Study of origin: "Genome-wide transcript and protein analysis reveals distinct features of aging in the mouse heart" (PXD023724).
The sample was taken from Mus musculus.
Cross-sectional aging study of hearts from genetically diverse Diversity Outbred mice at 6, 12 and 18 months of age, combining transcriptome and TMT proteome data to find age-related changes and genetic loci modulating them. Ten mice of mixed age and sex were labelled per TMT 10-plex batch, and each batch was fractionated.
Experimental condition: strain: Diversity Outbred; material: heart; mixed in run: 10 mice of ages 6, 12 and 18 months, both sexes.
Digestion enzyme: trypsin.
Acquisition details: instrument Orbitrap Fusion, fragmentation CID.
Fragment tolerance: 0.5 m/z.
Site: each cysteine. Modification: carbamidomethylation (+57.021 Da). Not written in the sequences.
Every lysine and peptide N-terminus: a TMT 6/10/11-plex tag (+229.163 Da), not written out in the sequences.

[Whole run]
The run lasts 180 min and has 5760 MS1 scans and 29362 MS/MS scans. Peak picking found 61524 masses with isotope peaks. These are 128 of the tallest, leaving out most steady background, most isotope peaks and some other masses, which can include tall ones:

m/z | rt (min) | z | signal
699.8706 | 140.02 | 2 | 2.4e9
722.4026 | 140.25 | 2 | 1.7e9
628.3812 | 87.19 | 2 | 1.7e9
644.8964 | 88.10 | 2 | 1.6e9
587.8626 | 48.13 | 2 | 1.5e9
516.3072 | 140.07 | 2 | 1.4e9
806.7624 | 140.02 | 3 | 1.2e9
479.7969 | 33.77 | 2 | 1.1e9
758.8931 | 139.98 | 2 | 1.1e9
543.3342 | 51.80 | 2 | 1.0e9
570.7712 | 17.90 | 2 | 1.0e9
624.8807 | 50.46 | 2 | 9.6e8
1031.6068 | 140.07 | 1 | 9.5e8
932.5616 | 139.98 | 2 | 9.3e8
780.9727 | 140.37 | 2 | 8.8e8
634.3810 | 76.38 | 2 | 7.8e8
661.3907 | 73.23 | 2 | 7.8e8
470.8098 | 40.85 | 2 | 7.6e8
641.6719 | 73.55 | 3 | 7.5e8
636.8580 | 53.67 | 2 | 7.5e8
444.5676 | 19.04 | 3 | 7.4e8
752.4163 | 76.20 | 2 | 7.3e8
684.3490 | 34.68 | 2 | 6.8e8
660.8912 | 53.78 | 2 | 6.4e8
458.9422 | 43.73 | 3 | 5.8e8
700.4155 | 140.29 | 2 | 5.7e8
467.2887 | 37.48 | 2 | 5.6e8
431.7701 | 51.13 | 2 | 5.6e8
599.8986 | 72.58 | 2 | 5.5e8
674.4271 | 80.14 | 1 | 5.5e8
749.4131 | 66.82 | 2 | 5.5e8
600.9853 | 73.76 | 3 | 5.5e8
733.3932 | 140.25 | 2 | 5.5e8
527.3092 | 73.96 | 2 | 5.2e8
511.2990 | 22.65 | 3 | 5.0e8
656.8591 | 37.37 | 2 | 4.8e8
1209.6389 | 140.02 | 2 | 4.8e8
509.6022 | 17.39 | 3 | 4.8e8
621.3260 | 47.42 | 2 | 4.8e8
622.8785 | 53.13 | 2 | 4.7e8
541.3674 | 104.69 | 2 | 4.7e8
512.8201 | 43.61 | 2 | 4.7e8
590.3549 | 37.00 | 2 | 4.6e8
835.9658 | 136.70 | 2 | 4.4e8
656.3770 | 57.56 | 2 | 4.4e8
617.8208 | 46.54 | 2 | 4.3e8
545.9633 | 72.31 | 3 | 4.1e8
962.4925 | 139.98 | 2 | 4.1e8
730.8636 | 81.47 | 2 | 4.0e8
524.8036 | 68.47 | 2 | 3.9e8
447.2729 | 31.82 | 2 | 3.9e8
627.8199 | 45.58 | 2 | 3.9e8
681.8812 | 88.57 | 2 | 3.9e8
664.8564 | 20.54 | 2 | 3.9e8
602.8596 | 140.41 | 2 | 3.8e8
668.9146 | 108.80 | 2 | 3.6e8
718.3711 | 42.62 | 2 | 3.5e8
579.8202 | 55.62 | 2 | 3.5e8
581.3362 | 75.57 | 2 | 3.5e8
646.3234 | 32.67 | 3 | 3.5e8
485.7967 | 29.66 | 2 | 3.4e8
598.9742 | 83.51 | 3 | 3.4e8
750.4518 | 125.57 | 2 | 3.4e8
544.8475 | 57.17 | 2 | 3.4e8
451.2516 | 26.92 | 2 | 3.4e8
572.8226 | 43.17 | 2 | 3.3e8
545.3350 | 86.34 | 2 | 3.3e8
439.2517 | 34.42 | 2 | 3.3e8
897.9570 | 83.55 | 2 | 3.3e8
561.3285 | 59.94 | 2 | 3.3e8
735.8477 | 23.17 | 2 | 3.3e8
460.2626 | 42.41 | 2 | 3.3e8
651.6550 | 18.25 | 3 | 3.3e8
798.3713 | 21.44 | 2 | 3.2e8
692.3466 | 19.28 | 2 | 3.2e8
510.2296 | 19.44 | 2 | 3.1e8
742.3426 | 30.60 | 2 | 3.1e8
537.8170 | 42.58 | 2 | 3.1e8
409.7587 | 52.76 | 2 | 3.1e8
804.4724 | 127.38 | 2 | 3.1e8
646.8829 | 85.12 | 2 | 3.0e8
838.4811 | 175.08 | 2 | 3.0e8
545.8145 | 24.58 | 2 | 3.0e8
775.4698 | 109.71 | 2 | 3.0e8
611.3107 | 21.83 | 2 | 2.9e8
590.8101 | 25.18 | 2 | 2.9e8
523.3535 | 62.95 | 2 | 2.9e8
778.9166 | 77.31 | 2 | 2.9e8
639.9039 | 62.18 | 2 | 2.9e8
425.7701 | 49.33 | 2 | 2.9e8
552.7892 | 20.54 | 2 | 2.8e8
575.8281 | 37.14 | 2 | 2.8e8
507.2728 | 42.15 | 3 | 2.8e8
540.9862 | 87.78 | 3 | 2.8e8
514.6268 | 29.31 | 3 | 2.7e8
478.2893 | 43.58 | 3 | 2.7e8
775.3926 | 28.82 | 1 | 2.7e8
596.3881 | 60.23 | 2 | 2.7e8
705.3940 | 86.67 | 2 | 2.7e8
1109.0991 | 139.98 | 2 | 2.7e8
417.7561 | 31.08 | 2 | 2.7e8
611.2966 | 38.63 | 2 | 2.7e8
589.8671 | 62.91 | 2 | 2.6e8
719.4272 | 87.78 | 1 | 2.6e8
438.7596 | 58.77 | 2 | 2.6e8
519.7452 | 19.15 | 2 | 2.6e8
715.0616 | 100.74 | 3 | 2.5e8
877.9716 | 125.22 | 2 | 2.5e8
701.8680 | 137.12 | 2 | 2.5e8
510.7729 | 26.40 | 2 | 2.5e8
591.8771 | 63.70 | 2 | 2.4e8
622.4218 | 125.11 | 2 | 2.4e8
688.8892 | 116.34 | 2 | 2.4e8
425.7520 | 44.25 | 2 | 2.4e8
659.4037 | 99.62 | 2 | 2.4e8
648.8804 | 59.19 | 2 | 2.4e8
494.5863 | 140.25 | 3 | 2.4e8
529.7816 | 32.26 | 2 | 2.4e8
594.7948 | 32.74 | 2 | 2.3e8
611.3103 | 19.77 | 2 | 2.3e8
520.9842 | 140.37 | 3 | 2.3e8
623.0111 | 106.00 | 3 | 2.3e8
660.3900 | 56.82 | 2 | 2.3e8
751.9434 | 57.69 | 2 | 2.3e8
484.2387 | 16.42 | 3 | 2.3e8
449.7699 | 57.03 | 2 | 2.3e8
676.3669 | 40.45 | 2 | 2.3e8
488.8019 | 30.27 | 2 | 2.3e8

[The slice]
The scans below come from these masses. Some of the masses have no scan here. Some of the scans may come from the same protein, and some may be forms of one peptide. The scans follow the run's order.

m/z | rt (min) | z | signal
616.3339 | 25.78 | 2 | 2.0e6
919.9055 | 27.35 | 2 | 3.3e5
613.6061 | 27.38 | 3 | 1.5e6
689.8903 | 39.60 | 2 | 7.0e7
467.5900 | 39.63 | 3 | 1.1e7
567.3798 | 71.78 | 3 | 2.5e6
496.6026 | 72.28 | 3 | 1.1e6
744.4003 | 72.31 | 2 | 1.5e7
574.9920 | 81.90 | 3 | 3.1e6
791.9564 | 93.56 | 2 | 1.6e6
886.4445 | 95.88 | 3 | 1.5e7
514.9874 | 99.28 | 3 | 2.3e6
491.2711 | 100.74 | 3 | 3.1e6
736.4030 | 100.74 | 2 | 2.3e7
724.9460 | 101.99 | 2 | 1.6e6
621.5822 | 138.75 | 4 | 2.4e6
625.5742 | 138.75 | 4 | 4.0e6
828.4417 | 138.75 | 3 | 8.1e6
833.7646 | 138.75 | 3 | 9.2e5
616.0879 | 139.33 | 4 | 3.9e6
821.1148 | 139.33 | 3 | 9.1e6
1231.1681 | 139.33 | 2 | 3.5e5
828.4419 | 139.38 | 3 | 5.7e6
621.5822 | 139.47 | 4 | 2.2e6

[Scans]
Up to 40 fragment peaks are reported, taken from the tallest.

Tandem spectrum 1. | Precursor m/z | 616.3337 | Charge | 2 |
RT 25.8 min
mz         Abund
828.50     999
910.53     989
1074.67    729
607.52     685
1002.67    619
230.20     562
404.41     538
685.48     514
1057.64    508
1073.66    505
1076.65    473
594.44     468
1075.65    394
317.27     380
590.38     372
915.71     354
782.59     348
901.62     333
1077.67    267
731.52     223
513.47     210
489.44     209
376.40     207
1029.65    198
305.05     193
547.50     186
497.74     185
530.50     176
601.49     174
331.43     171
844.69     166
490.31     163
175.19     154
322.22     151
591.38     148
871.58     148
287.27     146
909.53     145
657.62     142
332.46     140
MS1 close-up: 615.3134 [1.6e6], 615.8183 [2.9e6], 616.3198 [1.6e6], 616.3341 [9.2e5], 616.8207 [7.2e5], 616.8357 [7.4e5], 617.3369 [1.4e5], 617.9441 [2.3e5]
Suggested sequence: SSPPSPQFR - 99%
Matched peaks: y7 at 828.50, b7 at 910.53, precursor-H2O^2 at 607.52, b2 at 404.41, b5 at 685.48, b8 at 1057.64, b1 at 317.27, y8 at 915.71, b6 at 782.59, y6 at 731.52, a2 at 376.40, a8 at 1029.65, y4 at 547.50, y1 at 175.19, y2 at 322.22

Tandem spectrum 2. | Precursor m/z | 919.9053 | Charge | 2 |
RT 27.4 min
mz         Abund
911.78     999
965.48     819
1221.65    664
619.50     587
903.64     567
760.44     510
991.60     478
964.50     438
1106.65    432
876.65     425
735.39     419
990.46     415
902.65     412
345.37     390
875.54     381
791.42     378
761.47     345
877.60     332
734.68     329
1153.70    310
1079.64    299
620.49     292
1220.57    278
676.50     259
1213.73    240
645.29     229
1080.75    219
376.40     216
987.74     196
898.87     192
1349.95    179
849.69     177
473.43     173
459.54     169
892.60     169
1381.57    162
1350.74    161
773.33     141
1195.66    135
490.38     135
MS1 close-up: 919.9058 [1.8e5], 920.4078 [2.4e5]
Suggested sequence: DNWDDDDDENK - 99%
Matched peaks: y3 at 619.50, b4 at 760.44, y6 at 964.50, b6 at 990.46, b1 at 345.37, b5 at 875.54, y4 at 734.68, y7 at 1079.64, y3 isotope at 620.49, b8 at 1220.57, b3 at 645.29, y7 isotope at 1080.75, y1 at 376.40, y5 at 849.69, y2-NH3 at 473.43, b2 at 459.54, y2 at 490.38

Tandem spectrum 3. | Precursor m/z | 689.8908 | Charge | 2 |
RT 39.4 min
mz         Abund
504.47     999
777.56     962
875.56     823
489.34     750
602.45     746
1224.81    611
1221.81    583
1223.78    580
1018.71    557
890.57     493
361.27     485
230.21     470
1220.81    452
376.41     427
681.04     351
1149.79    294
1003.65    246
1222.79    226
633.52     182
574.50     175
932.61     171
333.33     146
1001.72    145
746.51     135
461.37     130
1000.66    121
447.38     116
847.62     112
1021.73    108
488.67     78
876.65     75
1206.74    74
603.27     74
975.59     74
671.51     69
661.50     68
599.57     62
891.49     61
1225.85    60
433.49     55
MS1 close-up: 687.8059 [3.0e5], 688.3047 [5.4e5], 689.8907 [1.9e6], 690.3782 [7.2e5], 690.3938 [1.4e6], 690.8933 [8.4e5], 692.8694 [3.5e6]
Suggested sequence: MQLSGEGAK - 99%
Matched peaks: y3 at 504.47, y6 at 777.56, b6 at 875.56, b2 at 489.34, b3 at 602.45, y8 at 1018.71, y7 at 890.57, b1 at 361.27, y1 at 376.41, precursor-H2O^2 at 681.04, b8 at 1003.65, y4 at 633.52, a3 at 574.50, b7 at 932.61, a1 at 333.33, y8-NH3 at 1001.72, b5 at 746.51, a2 at 461.37, y8-H2O at 1000.66, y2 at 447.38, a6 at 847.62, b6 isotope at 876.65, b3 isotope at 603.27, a8 at 975.59, b4-H2O at 671.51, a4 at 661.50, y7 isotope at 891.49

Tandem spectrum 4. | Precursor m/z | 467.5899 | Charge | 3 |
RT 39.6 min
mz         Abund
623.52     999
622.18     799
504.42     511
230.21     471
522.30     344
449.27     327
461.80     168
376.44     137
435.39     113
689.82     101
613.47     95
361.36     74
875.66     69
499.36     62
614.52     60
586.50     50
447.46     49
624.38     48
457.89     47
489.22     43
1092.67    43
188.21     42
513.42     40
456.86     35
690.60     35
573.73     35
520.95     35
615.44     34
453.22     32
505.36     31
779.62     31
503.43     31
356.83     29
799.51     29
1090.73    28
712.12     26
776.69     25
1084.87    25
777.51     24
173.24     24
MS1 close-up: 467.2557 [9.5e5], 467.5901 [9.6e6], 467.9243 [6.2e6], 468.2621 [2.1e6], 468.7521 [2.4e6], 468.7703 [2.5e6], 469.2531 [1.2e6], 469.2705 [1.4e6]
Relative to scan 3, the neutral mass is about 21.98 Da heavier. Shared peaks include scan 3's b1, y1, y2 and y3. Moved by the same mass: scan 3's y6 to 799.51.
Suggested sequence: MQLSGEGAK with a sodium ion in place of a proton (+21.982 Da); the site is not settled - 90%
Matched peaks: y3 at 504.42, b6^2 at 449.27, precursor-H2O^3 at 461.80, y1 at 376.44, b1 at 361.36, y2 at 447.46, b8^2 at 513.42, y7^2 at 456.86, y8^2 at 520.95, y3 isotope at 505.36, y5^2 at 356.83, y6 at 799.51

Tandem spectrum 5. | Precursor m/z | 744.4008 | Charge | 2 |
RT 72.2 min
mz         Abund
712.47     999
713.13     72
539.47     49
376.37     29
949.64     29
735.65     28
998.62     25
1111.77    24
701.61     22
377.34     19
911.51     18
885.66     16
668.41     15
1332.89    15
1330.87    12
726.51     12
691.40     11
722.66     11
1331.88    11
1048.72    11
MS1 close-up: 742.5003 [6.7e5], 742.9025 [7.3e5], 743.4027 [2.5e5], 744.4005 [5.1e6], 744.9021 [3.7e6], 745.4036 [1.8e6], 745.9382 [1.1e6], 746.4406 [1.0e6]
Suggested sequence: M(+15.99)LSGWEYK - 90%
Matched peaks: y2 at 539.47, y1 at 376.37, b6 at 949.64, precursor-H2O^2 at 735.65, y6 at 998.62, y7 at 1111.77, y3 at 668.41

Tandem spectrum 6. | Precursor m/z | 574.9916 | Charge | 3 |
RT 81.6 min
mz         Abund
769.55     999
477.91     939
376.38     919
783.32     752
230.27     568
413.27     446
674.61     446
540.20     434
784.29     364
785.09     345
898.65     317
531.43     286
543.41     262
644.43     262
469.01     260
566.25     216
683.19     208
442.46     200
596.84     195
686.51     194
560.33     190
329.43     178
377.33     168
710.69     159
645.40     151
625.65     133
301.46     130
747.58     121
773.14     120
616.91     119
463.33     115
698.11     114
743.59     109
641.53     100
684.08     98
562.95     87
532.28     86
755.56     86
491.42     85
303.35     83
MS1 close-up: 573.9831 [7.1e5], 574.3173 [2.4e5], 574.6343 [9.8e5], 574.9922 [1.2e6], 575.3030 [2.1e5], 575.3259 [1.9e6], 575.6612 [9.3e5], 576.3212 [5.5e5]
Suggested sequence: unassigned

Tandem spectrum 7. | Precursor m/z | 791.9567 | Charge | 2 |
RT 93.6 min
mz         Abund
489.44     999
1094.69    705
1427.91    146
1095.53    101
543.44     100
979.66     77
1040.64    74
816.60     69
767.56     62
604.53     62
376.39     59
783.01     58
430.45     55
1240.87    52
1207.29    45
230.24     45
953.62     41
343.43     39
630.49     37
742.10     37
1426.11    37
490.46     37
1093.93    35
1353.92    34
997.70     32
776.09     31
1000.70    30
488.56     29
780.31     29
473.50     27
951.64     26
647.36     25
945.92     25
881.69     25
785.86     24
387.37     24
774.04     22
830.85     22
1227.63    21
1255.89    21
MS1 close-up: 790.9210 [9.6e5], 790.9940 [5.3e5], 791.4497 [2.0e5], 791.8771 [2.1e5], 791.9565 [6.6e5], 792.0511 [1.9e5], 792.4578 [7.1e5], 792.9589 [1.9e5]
Suggested sequence: LSISGEYN(+0.98)LK - 99%
Matched peaks: y2 at 489.44, b8 at 1094.69, b8 isotope at 1095.53, b3 at 543.44, b7 at 979.66, y7 at 1040.64, b6 at 816.60, y4 at 767.56, y3 at 604.53, y1 at 376.39, precursor-H2O^2 at 783.01, b2 at 430.45, y9 at 1240.87, y6 at 953.62, b1 at 343.43, b4 at 630.49, y2 isotope at 490.46, a7 at 951.64

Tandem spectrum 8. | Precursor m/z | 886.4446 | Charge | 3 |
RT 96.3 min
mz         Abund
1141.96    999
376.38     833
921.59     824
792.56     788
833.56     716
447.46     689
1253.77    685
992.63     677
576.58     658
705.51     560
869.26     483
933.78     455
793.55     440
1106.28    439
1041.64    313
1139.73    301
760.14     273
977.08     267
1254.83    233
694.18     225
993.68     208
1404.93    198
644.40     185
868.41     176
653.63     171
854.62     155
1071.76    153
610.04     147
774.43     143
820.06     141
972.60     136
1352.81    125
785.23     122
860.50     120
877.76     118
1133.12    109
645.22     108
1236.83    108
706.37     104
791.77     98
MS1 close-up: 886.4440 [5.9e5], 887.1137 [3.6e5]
Suggested sequence: NHYQAEVFSVNFAESEEAK - 99%
Matched peaks: b18^2 at 1141.96, y1 at 376.38, y6 at 921.59, y5 at 792.56, b12^2 at 833.56, y2 at 447.46, y9 at 1253.77, y7 at 992.63, y3 at 576.58, y4 at 705.51, b13^2 at 869.26, b14^2 at 933.78, y5 isotope at 793.55, b17^2 at 1106.28, b16^2 at 1041.64, y8 at 1139.73, b11^2 at 760.14, b15^2 at 977.08, y9 isotope at 1254.83, b10-H2O^2 at 694.18, y7 isotope at 993.68, b10 at 1404.93, b3 or b9-H2O^2 at 644.40, b9^2 at 653.63, b7 at 1071.76, b8^2 at 610.04, b6 at 972.60, y10 at 1352.81, y12-H2O^2 at 785.23, y4 isotope at 706.37

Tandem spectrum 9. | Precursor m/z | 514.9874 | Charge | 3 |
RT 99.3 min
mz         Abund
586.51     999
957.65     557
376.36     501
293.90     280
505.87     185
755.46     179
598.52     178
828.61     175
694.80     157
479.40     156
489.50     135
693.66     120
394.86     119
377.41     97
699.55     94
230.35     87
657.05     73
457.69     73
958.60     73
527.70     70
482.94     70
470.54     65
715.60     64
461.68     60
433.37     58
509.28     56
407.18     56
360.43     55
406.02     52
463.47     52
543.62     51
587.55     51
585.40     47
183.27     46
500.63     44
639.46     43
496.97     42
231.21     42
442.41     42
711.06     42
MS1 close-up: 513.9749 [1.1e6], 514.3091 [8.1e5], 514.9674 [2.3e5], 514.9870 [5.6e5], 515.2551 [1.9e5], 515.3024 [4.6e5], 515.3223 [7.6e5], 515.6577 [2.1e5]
Suggested sequence: LALATEEPIK - 99%
Matched peaks: y3 at 586.51, b7 at 957.65, y1 at 376.36, y3^2 at 293.90, b4 at 598.52, b6 at 828.61, b7^2 at 479.40, y2 at 489.50, y1 isotope at 377.41, b5 at 699.55, b7 isotope at 958.60, b7-H2O^2 at 470.54, y4 at 715.60, b6-H2O^2 at 406.02, y3 isotope at 587.55

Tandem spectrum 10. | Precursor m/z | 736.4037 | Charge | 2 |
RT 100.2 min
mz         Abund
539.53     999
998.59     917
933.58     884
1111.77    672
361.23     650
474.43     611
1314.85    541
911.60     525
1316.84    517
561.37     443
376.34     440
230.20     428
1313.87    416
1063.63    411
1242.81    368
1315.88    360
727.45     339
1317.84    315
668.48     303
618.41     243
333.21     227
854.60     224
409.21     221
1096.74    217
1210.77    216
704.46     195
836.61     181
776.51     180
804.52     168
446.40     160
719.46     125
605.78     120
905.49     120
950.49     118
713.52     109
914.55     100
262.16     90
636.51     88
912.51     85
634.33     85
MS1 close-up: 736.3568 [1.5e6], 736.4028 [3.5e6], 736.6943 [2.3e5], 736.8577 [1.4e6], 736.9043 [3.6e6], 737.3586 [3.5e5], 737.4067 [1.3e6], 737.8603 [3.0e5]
Compared with scan 5, the neutral mass is about 15.99 Da lighter. The peaks in common include that scan's y1, y2, y3, y6 and y7. Moved by the same mass: that scan's b6 to 933.58.
Suggested sequence: MLSGWEYK - 99%
Matched peaks: y2 at 539.53, y6 at 998.59, b6 at 933.58, y7 at 1111.77, b1 at 361.23, b2 at 474.43, y5 at 911.60, b3 at 561.37, y1 at 376.34, precursor-H2O^2 at 727.45, y3 at 668.48, b4 at 618.41, a1 at 333.21, y4 at 854.60, b7 at 1096.74, y4-H2O at 836.61, a5 at 776.51, b5 at 804.52, a2 at 446.40, y5 isotope at 912.51

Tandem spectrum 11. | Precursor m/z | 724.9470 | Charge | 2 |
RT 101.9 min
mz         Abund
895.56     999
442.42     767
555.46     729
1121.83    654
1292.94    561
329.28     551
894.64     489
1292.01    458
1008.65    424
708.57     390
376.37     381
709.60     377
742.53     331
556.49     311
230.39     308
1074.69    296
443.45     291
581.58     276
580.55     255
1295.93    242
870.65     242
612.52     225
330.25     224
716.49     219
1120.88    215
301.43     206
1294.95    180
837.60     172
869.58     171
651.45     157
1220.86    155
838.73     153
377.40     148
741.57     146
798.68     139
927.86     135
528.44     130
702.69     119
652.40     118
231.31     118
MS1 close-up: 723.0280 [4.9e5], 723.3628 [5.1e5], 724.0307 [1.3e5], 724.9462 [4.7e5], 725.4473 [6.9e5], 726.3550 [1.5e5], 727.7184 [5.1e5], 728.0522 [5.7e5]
Suggested sequence: VLIGEGAGFK - 99%
Matched peaks: b2 at 442.42, b3 at 555.46, b1 at 329.28, y7 at 894.64, y5 at 708.57, y1 at 376.37, b3 isotope at 556.49, b2 isotope at 443.45, y3 at 580.55, b4 at 612.52, y9 at 1120.88, a1 at 301.43, y6 at 837.60, b7 at 869.58, y4 at 651.45, b5 at 741.57, b6 at 798.68

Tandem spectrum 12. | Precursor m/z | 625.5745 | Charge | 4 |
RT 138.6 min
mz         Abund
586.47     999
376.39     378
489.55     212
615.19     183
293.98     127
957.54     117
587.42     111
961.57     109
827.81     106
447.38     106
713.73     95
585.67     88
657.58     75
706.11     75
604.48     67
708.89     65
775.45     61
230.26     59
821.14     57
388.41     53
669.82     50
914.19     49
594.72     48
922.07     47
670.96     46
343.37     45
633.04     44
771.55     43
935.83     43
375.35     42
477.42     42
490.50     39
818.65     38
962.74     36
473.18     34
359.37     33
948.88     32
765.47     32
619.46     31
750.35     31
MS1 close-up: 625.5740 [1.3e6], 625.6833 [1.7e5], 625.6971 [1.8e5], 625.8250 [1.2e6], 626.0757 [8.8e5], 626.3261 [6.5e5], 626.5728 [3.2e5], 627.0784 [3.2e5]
Suggested sequence: IFNNGADLSGITEENAPLK and a calcium ion in place of two protons (+37.947 Da), position not fixed by the fragments - 90%
Matched peaks: y3 at 586.47, y1 at 376.39, y2 at 489.55, y3^2 at 293.98, b16^2 at 957.54, b7 at 961.57, y13^2 at 827.81, y11^2 at 713.73, y4 at 657.58, b3 at 604.48, b5 at 775.45, b15^2 at 922.07, b1 at 343.37, y5 at 771.55, b7 isotope at 962.74, y1-NH3 at 359.37

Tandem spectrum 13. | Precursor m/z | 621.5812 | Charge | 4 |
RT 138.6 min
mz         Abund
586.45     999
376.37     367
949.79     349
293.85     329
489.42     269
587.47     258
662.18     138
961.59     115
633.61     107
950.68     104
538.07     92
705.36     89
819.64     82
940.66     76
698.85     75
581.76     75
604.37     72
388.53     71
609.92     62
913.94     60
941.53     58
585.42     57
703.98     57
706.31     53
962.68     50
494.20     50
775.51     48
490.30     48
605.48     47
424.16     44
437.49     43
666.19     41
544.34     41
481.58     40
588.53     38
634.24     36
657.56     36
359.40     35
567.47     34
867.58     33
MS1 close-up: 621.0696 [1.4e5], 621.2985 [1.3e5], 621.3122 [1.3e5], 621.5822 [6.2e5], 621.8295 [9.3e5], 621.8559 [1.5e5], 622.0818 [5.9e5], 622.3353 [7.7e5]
Compared with scan 12, this peptide measures about 15.97 Da lighter. Recurring here: scan 12's b3, b5, b7, y1, y2, y3 and y3^2. Shifted by that mass, divided by the ion's charge: scan 12's b15^2 to 913.94, b16^2 to 949.79, y11^2 to 705.36, y13^2 to 819.64.
Suggested sequence: IFNNGADLSGITEENAPLK and a sodium ion in place of a proton (+21.982 Da), position not fixed by the fragments - 90%
Matched peaks: y3 at 586.45, y1 at 376.37, b16^2 at 949.79, y3^2 at 293.85, y2 at 489.42, y3 isotope at 587.47, y10^2 at 662.18, b7 at 961.59, y9^2 at 633.61, b8^2 at 538.07, y11^2 at 705.36, y13^2 at 819.64, b3 at 604.37, b10^2 at 609.92, b15^2 at 913.94, b7 isotope at 962.68, b5 at 775.51

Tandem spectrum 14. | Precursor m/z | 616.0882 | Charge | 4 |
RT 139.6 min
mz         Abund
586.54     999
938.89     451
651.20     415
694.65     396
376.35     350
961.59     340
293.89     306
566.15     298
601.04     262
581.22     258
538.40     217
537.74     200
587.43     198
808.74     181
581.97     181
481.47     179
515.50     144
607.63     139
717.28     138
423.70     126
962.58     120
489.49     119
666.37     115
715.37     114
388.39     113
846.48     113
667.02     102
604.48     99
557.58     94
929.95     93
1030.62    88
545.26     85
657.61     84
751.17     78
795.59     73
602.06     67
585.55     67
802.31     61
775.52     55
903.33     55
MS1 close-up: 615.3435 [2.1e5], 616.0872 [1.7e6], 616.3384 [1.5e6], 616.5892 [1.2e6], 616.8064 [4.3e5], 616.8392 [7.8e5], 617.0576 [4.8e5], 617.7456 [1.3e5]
Compared with scan 13, the neutral mass is about 21.97 Da lighter. The peaks in common include scan 13's b3, b5, b7, y1, y2, y3 and y3^2. Shifted by that mass, divided by the ion's charge: that scan's b15^2 to 903.33, b16^2 to 938.89, y10^2 to 651.20, y11^2 to 694.65, y13^2 to 808.74.
Suggested sequence: IFNNGADLSGITEENAPLK - 99%
Matched peaks: y3 at 586.54, b16^2 at 938.89, y10^2 at 651.20, y11^2 at 694.65, y1 at 376.35, b7 at 961.59, y3^2 at 293.89, y8^2 at 566.15, b10-H2O^2 at 601.04, y3 isotope at 587.43, y13^2 at 808.74, b7^2 at 481.47, y7^2 at 515.50, b12^2 at 717.28, b7 isotope at 962.58, y2 at 489.49, b11^2 at 666.37, b6 at 846.48, b3 at 604.48, y16^2 or b16-H2O^2 at 929.95, y4 at 657.61, y12^2 at 751.17, b5 at 775.52, b15^2 at 903.33

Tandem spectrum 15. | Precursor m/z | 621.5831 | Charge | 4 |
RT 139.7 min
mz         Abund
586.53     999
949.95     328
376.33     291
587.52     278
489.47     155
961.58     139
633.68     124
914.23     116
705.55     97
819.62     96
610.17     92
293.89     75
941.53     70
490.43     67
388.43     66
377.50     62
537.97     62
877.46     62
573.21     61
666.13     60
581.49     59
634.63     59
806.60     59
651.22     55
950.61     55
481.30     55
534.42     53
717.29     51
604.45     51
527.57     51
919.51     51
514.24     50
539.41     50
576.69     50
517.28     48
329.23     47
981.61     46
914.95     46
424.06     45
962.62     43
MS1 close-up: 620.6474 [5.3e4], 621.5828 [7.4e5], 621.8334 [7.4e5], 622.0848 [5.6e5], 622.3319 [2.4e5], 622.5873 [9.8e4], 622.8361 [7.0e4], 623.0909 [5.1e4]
Same precursor as scan 13. A modification may sit on another residue here, which would move the fragments between the two sites. Shared peaks include scan 13's b15^2, b16^2, y1, y2, y3, y9^2, y11^2 and y13^2.
Suggested sequence: IFNNGADLSGITEENAPLK, carrying a sodium ion in place of a proton (+21.982 Da) at an undetermined site - 90%
Matched peaks: y3 at 586.53, b16^2 at 949.95, y1 at 376.33, y3 isotope at 587.52, y2 at 489.47, b7 at 961.58, y9^2 at 633.68, b15^2 at 914.23, y11^2 at 705.55, y13^2 at 819.62, b10^2 at 610.17, y1 isotope at 377.50, b9^2 at 581.49, b3 at 604.45, b7 isotope at 962.62

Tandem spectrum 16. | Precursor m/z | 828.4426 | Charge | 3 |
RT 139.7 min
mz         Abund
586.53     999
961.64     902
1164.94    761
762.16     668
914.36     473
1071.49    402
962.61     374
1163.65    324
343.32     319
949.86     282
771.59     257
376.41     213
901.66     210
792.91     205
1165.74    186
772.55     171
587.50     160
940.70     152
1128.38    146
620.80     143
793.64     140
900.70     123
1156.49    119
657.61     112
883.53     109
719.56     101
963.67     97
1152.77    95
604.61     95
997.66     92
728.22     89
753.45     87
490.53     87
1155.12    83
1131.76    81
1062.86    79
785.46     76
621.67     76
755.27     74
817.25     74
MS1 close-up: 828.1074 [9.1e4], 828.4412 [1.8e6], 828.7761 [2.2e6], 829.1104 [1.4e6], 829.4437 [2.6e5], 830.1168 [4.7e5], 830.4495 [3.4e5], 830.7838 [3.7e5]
The same neutral mass as scan 15, in a different charge state and at about the same time. A modification may sit on another residue here, which would move the fragments between the two sites. The peaks in common include scan 15's b3, b7, b15^2, b16^2, y1 and y3.
Suggested sequence: IFNNGADLSGITEENAPLK + a sodium ion in place of a proton (+21.982 Da) (site open) - 90%
Matched peaks: y3 at 586.53, b7 at 961.64, y12^2 at 762.16, b15^2 at 914.36, y18^2 at 1071.49, b7 isotope at 962.61, b1 at 343.32, b16^2 at 949.86, y5 at 771.59, y1 at 376.41, y16^2 or b16-H2O^2 at 940.70, y6 at 900.70, y4 at 657.61, y15^2 at 883.53, y8 at 1152.77, b3 at 604.61, y17^2 at 997.66, b2 at 490.53, y18-NH3^2 at 1062.86

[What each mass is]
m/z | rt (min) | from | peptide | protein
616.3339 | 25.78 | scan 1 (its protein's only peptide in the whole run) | SSPPSPQFR | Ate1 (rests on one peptide)
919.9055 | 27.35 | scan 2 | DNWDDDDDENK | Eif3j1 (or a close relative)
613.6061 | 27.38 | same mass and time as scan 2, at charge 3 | DNWDDDDDENK | Eif3j1 (or a close relative)
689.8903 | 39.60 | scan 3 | MQLSGEGAK | Slc25a11
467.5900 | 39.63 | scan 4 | MQLSGEGAK with a sodium ion in place of a proton (+21.982 Da) (unlocalised) | Slc25a11
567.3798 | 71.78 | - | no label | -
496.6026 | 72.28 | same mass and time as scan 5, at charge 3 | M(+15.99)LSGWEYK | Nebl
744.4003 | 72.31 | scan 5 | M(+15.99)LSGWEYK | Nebl
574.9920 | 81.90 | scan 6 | no label | -
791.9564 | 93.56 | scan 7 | LSISGEYN(+0.98)LK | Serpina1a (or a close relative)
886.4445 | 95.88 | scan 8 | NHYQAEVFSVNFAESEEAK | Serpina1a (or a close relative)
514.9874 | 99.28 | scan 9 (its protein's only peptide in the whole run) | LALATEEPIK | Enpp3 (rests on one peptide)
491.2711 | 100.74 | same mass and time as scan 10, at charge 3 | MLSGWEYK | Nebl
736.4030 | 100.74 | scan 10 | MLSGWEYK | Nebl
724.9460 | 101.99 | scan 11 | VLIGEGAGFK | Acadm
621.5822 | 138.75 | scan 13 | IFNNGADLSGITEENAPLK with a sodium ion in place of a proton (+21.982 Da); the site is not settled | Serpina1a (or a close relative)
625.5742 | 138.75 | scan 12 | IFNNGADLSGITEENAPLK + a calcium ion in place of two protons (+37.947 Da) (site open) | Serpina1a (or a close relative)
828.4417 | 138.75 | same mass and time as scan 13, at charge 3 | IFNNGADLSGITEENAPLK, carrying a sodium ion in place of a proton (+21.982 Da) at an undetermined site | Serpina1a (or a close relative)
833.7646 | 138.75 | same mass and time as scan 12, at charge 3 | IFNNGADLSGITEENAPLK and a calcium ion in place of two protons (+37.947 Da), position not fixed by the fragments | Serpina1a (or a close relative)
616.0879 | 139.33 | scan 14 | IFNNGADLSGITEENAPLK | Serpina1a (or a close relative)
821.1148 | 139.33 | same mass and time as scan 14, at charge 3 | IFNNGADLSGITEENAPLK | Serpina1a (or a close relative)
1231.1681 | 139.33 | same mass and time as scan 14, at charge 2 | IFNNGADLSGITEENAPLK | Serpina1a (or a close relative)
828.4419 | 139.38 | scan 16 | IFNNGADLSGITEENAPLK, carrying a sodium ion in place of a proton (+21.982 Da) at an undetermined site | Serpina1a (or a close relative)
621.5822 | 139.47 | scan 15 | IFNNGADLSGITEENAPLK + a sodium ion in place of a proton (+21.982 Da) (site open) | Serpina1a (or a close relative)

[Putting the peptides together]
- Scans 7, 8, 12, 13, 14, 15 and 16: 3 peptides of Alpha-1-antitrypsin 1-1 (Serpina1a, P07758). These scans cover residues 154-172, 309-318 and 329-347 of its 413 residues. Each could also come from a close relative.